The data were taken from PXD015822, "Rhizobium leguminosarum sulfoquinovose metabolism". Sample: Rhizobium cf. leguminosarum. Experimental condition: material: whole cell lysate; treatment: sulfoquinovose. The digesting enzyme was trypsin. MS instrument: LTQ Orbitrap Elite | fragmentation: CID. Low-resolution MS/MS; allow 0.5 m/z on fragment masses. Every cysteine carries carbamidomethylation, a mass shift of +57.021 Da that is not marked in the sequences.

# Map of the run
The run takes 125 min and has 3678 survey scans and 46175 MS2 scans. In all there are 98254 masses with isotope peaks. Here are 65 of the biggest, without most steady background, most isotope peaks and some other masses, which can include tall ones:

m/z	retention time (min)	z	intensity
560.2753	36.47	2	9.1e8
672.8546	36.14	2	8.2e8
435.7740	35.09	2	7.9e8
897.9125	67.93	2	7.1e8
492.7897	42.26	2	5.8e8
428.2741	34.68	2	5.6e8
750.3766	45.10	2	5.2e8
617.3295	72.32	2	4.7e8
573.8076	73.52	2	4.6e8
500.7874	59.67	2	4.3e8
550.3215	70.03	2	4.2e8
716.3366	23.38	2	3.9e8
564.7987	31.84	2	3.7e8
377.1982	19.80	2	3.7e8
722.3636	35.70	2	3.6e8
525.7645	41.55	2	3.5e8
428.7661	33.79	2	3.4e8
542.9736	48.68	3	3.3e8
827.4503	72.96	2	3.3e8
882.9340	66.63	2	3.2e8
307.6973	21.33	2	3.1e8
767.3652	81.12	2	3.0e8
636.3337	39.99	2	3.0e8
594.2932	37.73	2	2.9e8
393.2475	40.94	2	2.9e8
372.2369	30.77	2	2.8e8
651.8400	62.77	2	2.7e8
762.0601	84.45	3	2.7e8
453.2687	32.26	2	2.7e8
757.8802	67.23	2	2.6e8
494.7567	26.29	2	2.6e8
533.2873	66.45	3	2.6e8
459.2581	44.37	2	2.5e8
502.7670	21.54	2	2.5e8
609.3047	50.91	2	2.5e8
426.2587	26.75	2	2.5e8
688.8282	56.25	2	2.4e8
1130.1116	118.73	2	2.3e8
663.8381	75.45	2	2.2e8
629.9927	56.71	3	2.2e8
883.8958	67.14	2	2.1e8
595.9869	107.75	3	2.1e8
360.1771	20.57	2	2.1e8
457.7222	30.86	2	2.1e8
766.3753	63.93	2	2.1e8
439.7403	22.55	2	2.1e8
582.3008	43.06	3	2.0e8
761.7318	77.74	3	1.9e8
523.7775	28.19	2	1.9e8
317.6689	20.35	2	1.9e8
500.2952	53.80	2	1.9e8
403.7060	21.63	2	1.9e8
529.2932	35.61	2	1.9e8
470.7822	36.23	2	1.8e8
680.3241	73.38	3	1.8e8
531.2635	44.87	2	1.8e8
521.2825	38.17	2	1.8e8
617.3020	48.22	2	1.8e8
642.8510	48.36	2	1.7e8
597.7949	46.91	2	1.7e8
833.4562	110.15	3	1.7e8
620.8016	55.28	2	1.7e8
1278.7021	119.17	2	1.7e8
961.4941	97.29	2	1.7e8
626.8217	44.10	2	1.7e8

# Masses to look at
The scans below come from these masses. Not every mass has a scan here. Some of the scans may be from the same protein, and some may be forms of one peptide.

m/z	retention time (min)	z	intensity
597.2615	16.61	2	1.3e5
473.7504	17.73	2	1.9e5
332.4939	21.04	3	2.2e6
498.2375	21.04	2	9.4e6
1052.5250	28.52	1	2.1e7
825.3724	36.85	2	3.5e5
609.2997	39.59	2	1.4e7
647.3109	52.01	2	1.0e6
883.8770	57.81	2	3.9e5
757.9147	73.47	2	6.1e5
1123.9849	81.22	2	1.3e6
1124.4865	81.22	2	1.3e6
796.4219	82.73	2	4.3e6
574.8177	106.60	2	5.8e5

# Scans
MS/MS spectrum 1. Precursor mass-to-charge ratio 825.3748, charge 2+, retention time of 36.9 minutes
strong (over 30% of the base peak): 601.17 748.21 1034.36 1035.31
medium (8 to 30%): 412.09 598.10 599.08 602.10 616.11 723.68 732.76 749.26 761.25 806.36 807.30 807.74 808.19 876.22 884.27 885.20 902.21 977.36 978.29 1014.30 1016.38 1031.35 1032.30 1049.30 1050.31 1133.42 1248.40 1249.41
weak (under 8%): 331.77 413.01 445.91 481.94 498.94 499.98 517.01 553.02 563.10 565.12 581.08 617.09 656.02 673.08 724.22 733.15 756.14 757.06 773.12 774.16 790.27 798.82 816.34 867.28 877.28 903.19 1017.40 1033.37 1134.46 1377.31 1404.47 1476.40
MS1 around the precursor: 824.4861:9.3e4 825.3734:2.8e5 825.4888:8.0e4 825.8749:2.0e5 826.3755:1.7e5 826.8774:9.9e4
Sequences that fit:
1) ANSEDVGTQFPEEAR [firm, 99%]
Fragment assignments: 601.17 is y5 | 1034.36 is y9 | 748.21 is y6 | 1035.31 is y9 isotope | 1049.30 is b10 | 902.21 is b9 | 876.22 is y7 | 602.10 is y5 isotope | 749.26 is y6 isotope | 1031.35 is b10-H2O | 1133.42 is y10 | 885.20 is b9-NH3 | 977.36 is y8 | 884.27 is b9-H2O | 1016.38 is y9-H2O | 616.11 is b6 | 598.10 is b6-H2O | 1248.40 is y11 | 1050.31 is b10 isotope | 1249.41 is y11 isotope | 723.68 is y13-H2O 2+ | 732.76 is y13 2+ | 978.29 is y8 isotope | 774.16 is b8 | 517.01 is b5 | 877.28 is y7 isotope | 1134.46 is y10 isotope | 1404.47 is b13 | 903.19 is b9 isotope | 673.08 is b7 | 498.94 is b5-H2O | 756.14 is b8-H2O | 656.02 is b7-NH3 | 816.34 is p-H2O 2+ | 617.09 is b6 isotope

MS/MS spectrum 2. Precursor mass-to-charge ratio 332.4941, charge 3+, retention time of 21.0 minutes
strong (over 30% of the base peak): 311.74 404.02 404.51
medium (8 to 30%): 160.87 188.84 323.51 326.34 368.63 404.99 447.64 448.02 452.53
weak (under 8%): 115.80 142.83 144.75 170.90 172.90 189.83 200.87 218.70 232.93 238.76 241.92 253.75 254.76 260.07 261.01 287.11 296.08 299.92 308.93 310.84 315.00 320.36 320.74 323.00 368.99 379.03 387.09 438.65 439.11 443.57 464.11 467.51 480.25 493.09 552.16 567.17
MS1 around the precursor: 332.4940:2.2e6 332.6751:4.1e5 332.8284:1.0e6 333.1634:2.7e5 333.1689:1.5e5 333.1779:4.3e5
Sequences that fit:
1) TSAYGHFGR [firm, 99%]
Fragment assignments: 404.02 is y7 2+ | 447.64 is y8 2+ | 188.84 is b2 | 368.63 is y6 2+

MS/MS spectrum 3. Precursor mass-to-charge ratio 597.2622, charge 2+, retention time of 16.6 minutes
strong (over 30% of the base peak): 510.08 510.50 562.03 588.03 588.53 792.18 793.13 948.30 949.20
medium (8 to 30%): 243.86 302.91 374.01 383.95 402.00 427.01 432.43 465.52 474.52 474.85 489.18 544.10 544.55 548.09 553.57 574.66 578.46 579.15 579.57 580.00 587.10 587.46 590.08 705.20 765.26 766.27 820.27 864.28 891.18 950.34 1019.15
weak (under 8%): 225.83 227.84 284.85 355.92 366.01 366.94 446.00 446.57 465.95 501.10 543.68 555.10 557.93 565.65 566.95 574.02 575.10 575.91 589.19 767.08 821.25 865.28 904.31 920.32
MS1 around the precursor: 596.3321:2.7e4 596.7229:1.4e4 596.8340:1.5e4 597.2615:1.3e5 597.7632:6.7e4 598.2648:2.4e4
Sequences that fit:
1) SSAGVSDYHDR [firm, 99%]
Fragment assignments: 792.18 is y6 | 510.08 is y9 2+ or b10 2+ | 588.03 is p-H2O 2+ | 793.13 is y6 isotope | 948.30 is y8 | 474.52 is y8 2+ | 427.01 is y3 | 590.08 is y4 | 705.20 is y5 | 553.57 is y10 2+ | 891.18 is y7 | 402.00 is b5 | 302.91 is b4 | 489.18 is b6 | 1019.15 is b10 or y9 | 446.00 is y7 2+ | 904.31 is b9 | 227.84 is b3-H2O | 284.85 is b4-H2O

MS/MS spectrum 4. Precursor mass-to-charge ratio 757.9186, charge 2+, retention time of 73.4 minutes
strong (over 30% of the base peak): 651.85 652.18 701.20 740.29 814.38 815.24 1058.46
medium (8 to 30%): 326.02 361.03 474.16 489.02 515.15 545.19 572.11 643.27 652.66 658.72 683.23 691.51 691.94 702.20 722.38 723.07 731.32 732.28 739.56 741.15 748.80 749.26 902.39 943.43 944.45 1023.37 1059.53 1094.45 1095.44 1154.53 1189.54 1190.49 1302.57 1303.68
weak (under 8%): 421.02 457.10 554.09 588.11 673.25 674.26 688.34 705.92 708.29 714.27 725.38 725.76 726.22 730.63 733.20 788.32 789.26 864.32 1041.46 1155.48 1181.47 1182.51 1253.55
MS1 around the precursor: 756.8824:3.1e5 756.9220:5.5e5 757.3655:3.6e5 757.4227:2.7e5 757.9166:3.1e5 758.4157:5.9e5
Sequences that fit:
1) IVLMDEPTAAISVR [firm, 99%]
Fragment assignments: 814.38 is y8 | 652.18 is y12 2+ | 1058.46 is y10 | 815.24 is y8 isotope | 701.20 is b6 | 943.43 is y9 | 361.03 is y3 | 1189.54 is y11 | 1059.53 is y10 isotope | 1302.57 is y12 | 944.45 is y9 isotope | 326.02 is b3 | 1190.49 is y11 isotope | 1154.53 is b11 | 748.80 is p-H2O 2+ | 1303.68 is y12 isotope | 474.16 is y4 | 545.19 is y5 | 702.20 is b6 isotope | 683.23 is b6-H2O | 1023.37 is b10-H2O | 572.11 is b5 | 554.09 is b5-H2O | 673.25 is a6 | 1155.48 is b11 isotope

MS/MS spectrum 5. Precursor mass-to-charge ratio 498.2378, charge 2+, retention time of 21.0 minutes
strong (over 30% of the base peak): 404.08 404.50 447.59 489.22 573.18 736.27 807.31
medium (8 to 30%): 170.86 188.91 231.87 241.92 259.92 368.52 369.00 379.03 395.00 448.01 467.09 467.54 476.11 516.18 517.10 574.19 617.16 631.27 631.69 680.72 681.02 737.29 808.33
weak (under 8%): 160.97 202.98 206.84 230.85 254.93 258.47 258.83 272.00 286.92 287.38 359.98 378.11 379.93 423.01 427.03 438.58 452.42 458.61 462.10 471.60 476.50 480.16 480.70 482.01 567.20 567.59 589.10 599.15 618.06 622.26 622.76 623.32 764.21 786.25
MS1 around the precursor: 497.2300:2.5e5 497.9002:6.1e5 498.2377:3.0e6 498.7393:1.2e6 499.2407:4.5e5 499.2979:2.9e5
The same neutral mass as scan 2, at another charge and at about the same time. The peaks in common include that scan's b2, y6 2+, y7 2+ and y8 2+.
Sequences that fit:
1) TSAYGHFGR [firm, 99%]
Fragment assignments: 404.08 is y7 2+ | 573.18 is y5 | 489.22 is p-H2O 2+ | 736.27 is y6 | 447.59 is y8 2+ | 807.31 is y7 | 368.52 is y6 2+ | 516.18 is y4 | 379.03 is y3 | 574.19 is y5 isotope | 737.29 is y6 isotope | 808.33 is y7 isotope | 617.16 is b6 | 259.92 is b3 | 188.91 is b2 | 517.10 is y4 isotope | 480.16 is b5 | 764.21 is b7 | 423.01 is b4 | 462.10 is b5-H2O | 618.06 is b6 isotope | 379.93 is y3 isotope | 599.15 is b6-H2O | 160.97 is a2

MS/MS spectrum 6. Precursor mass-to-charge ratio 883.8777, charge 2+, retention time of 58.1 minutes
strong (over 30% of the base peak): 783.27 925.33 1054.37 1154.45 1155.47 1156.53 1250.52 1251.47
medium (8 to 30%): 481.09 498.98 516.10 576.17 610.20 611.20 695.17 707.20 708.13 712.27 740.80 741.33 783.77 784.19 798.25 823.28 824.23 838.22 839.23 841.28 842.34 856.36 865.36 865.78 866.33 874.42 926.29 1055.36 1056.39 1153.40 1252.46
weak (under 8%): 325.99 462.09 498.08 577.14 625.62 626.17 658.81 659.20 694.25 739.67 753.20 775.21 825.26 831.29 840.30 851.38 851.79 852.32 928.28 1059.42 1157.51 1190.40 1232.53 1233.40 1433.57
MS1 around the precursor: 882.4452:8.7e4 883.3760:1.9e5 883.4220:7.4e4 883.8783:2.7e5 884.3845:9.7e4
Sequences that fit: none found

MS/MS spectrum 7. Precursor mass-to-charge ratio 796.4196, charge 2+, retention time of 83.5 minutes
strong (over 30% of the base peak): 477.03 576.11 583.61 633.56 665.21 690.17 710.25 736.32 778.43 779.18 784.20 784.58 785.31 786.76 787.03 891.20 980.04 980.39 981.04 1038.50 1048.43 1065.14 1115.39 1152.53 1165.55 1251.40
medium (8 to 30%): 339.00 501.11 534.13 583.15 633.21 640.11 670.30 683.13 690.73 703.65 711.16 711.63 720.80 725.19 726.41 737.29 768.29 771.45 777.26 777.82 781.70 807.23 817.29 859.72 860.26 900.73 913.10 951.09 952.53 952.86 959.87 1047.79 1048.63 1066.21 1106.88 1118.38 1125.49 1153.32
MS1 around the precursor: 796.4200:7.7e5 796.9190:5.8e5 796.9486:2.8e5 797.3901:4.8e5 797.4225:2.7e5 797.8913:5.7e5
Sequences that fit:
1) GIAVVNFDSLVNTDK [firm, 99%]
Fragment assignments: 1152.53 is y10 | 1251.40 is y11 | 891.20 is y8 | 477.03 is y4 | 1038.50 is y9 | 576.11 is y5 | 1115.39 is b11 | 787.03 is p-H2O 2+ | 683.13 is b7-H2O

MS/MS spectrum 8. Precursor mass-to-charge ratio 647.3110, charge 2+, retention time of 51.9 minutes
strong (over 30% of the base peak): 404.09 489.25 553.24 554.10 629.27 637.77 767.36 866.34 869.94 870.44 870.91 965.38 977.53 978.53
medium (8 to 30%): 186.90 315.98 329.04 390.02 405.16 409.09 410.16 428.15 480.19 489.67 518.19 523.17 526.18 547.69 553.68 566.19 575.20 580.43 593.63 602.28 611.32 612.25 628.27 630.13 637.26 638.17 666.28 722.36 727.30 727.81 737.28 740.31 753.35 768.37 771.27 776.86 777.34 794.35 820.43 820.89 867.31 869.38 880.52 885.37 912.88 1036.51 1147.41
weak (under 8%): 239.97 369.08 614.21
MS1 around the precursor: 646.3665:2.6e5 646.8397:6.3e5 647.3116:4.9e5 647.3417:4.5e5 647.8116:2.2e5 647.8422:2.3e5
Sequences that fit:
1) GSIAVEDVNMMK [firm, 99%]
Fragment assignments: 866.34 is y7 | 965.38 is y8 | 638.17 is p-H2O 2+ | 1036.51 is y9 | 737.28 is y6 | 523.17 is y4 | 428.15 is b5 | 575.20 is y10 2+ | 410.16 is b5-H2O | 329.04 is b4 | 409.09 is y3 | 885.37 is b9 | 867.31 is y7 isotope | 1147.41 is b11 | 771.27 is b8 | 753.35 is b8-H2O | 239.97 is b3-H2O | 369.08 is y6 2+

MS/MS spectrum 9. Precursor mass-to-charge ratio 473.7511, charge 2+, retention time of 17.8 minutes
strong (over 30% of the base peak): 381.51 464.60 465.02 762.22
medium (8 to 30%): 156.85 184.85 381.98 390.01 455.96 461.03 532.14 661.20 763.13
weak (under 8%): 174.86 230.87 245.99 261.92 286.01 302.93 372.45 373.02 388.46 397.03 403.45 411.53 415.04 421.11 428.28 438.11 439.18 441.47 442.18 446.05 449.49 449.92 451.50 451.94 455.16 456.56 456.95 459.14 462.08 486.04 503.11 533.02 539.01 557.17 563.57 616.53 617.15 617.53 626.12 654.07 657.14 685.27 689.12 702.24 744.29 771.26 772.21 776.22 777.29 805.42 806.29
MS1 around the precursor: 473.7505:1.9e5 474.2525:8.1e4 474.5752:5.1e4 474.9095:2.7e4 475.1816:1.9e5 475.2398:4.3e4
Sequences that fit:
1) AITEAAQSR [good, 95%]
2) ALTEAAQSR [speculative, 5%]
The sequence fits with Ile and with Leu.
Fragment assignments (top candidate): 464.60 is p-H2O 2+ | 762.22 is y7 | 381.51 is y7 2+ | 461.03 is y4 | 532.14 is y5 | 763.13 is y7 isotope | 661.20 is y6 | 156.85 is y1-H2O or a2 | 390.01 is y3 | 184.85 is b2 | 261.92 is y2 | 462.08 is y4 isotope | 486.04 is b5 | 415.04 is b4 | 397.03 is b4-H2O | 557.17 is b6 | 533.02 is y5 isotope | 685.27 is b7 | 772.21 is b8 | 286.01 is b3 | 174.86 is y1 | 657.14 is a7

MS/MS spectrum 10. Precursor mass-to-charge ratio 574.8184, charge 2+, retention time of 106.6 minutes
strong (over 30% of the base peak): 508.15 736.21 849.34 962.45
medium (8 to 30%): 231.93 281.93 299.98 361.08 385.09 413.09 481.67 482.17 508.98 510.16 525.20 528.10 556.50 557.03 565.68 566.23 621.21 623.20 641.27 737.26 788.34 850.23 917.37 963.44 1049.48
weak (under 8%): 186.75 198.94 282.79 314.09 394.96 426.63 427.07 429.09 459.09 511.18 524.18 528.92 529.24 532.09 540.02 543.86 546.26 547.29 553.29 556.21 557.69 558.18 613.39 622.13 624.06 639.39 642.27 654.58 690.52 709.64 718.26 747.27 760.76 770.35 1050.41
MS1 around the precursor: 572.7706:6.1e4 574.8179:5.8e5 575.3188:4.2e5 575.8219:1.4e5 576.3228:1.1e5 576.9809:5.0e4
Sequences that fit:
1) VSLLDLFEGR [firm, 99%]
Fragment assignments: 736.21 is y6 | 849.34 is y7 | 508.15 is y4 | 962.45 is y8 | 737.26 is y6 isotope | 281.93 is b3-H2O | 565.68 is p-H2O 2+ | 621.21 is y5 | 481.67 is y8 2+ | 413.09 is b4 | 385.09 is a4 | 641.27 is b6 | 528.10 is b5 | 361.08 is y3 | 850.23 is y7 isotope | 510.16 is b5-H2O | 623.20 is b6-H2O | 917.37 is b8 | 508.98 is y4 isotope | 963.44 is y8 isotope | 299.98 is b3 | 788.34 is b7 | 231.93 is y2 | 525.20 is y9 2+ | 1049.48 is y9 | 622.13 is y5 isotope | 718.26 is y6-H2O | 642.27 is b6 isotope | 1050.41 is y9 isotope | 528.92 is b5 isotope | 770.35 is b7-H2O | 624.06 is b6-H2O isotope

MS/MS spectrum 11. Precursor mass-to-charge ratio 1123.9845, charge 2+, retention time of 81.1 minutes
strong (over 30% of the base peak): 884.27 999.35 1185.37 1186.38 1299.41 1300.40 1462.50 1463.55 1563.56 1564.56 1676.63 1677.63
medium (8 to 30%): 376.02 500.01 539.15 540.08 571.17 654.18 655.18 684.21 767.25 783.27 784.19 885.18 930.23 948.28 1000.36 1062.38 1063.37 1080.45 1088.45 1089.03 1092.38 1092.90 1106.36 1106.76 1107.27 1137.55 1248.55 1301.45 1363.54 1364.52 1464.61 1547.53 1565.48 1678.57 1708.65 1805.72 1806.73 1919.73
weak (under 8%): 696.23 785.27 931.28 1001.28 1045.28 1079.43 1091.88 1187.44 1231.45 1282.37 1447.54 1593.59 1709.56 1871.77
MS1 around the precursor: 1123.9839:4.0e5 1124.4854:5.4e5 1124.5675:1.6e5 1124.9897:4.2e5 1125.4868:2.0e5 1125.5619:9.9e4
Sequences that fit:
1) APCLELTYNWDTEDYSGGR [firm, 99%]
Fragment assignments: 1299.41 is y11 | 1563.56 is y13 | 1462.50 is y12 | 1185.37 is y10 | 1564.56 is y13 isotope | 1300.40 is y11 isotope | 1463.55 is y12 isotope | 999.35 is y9 | 884.27 is y8 | 1676.63 is y14 | 1186.38 is y10 isotope | 1677.63 is y14 isotope | 654.18 is y6 | 539.15 is y5 | 1000.36 is y9 isotope | 885.18 is y8 isotope | 930.23 is b8-H2O | 783.27 is y7 | 1806.73 is y15 isotope | 684.21 is b6 | 1248.55 is b10 | 571.17 is b5 | 1805.72 is y15 | 767.25 is b7-H2O | 1062.38 is b9 | 1363.54 is b11 | 948.28 is b8 | 784.19 is y7 isotope | 500.01 is y9 2+ | 376.02 is y4 | 655.18 is y6 isotope | 1088.45 is y18 2+ | 1708.65 is b14 | 931.28 is b8-H2O isotope | 1079.43 is y18-H2O 2+ | 1045.28 is b9-NH3 | 785.27 is b7 | 1871.77 is b15 | 1709.56 is b14 isotope | 1231.45 is b10-NH3 | 1593.59 is b13 | 1282.37 is y11-NH3 | 1447.54 is b12-NH3

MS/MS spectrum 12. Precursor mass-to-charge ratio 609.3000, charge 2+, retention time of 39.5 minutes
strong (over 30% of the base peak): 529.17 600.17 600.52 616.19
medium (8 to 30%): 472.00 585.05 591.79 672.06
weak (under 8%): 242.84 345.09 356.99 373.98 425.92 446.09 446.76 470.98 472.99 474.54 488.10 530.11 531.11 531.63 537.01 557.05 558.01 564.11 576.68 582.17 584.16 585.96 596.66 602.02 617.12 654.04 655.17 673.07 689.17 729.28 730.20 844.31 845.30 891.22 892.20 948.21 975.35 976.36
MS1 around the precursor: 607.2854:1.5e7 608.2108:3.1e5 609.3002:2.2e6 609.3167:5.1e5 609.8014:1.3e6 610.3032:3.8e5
Sequences that fit:
1) QNMDLSPSGIR [firm, 99%]
Fragment assignments: 600.17 is p-H2O 2+ | 529.17 is y5 | 616.19 is y6 | 472.00 is b4-NH3 | 672.06 is b6-NH3 | 585.05 is b5-NH3 | 729.28 is y7 | 617.12 is y6 isotope | 844.31 is y8 | 530.11 is y5 isotope | 975.35 is y9 | 730.20 is y7 isotope | 585.96 is b5-NH3 isotope | 472.99 is b4-NH3 isotope | 242.84 is b2 | 356.99 is b3-NH3 | 976.36 is y9 isotope | 470.98 is b4-H2O | 689.17 is b6 | 673.07 is b6-NH3 isotope | 345.09 is y3 | 584.16 is b5-H2O

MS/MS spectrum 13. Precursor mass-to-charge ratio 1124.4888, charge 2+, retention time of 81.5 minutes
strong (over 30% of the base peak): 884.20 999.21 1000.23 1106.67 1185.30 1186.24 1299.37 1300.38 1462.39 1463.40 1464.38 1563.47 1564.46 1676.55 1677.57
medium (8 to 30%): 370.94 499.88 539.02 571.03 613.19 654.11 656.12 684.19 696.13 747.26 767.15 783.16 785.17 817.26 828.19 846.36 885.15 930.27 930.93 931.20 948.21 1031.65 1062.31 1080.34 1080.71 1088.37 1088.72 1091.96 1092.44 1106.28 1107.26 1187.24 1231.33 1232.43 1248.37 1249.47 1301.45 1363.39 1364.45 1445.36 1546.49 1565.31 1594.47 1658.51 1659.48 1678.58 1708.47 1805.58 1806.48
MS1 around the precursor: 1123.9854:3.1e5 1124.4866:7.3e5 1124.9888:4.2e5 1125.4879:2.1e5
Sequences that fit:
1) APCLELTYNWDTEDYSGGR selected as M+1 [firm, 99%]
Fragment assignments: 1462.39 is y12 | 1299.37 is y11 | 1563.47 is y13 | 999.21 is y9 | 1564.46 is y13 isotope | 1463.40 is y12 isotope | 1300.38 is y11 isotope | 1185.30 is y10 | 884.20 is y8 | 1676.55 is y14 | 1186.24 is y10 isotope | 1677.57 is y14 isotope | 1000.23 is y9 isotope | 539.02 is y5 | 1806.48 is y15 isotope | 654.11 is y6 | 930.27 is b8-H2O | 1708.47 is b14 | 1805.58 is y15 | 948.21 is b8 | 684.19 is b6 | 1231.33 is b10-NH3 | 767.15 is b7-H2O | 1363.39 is b11 | 885.15 is y8 isotope | 571.03 is b5 | 1088.37 is y18 2+ | 1062.31 is b9 | 785.17 is b7 | 783.16 is y7 | 1658.51 is y14-H2O | 1232.43 is b10-NH3 isotope | 1248.37 is b10 | 1546.49 is y13-NH3 | 1249.47 is b10 isotope | 1445.36 is y12-NH3 | 1364.45 is b11 isotope | 656.12 is a6

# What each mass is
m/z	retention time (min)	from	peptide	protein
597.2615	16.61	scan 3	SSAGVSDYHDR	YcaO domain-containing protein (A0A4Q1U3I8)
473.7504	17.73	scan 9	AITEAAQSR	YcaO domain-containing protein (A0A4Q1U3I8)
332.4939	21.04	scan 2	TSAYGHFGR	Methionine adenosyltransferase (A0A7Y2W4M1)
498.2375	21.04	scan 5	TSAYGHFGR	Methionine adenosyltransferase (A0A7Y2W4M1)
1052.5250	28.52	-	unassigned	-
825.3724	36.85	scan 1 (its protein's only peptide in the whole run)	ANSEDVGTQFPEEAR	DUF1178 family protein (A0A154INC3) (rests on one peptide)
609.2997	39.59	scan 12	QNMDLSPSGIR	Methionine adenosyltransferase (A0A7Y2W4M1)
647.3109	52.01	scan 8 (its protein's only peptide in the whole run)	GSIAVEDVNMMK	nuoK (rests on one peptide)
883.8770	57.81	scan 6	unassigned	-
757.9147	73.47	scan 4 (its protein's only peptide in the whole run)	IVLMDEPTAAISVR	ABC transporter ATP-binding protein (A0A1L3ZFX3) (rests on one peptide)
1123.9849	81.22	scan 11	APCLELTYNWDTEDYSGGR	gloA
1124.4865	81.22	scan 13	APCLELTYNWDTEDYSGGR selected as M+1	gloA
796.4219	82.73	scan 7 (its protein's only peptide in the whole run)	GIAVVNFDSLVNTDK	ABC transporter substrate-binding protein (A0A154IPL2) (rests on one peptide)
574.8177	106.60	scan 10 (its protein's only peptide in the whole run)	VSLLDLFEGR	DUF899 domain-containing protein (A0A4Q8Y2M1) (rests on one peptide)

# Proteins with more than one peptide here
- Scans 2, 5 and 12: 2 peptides of Methionine adenosyltransferase (HLI17_08580, A0A7Y2W4M1, Rhizobium laguerreae). These scans cover residues 357-367 and 380-388 of its 417 residues.
- Scans 3 and 9: 2 peptides of YcaO domain-containing protein (B5P46_14555, A0A4Q1U3I8, Rhizobium leguminosarum). These scans cover residues 17-27 and 296-304 of its 420 residues.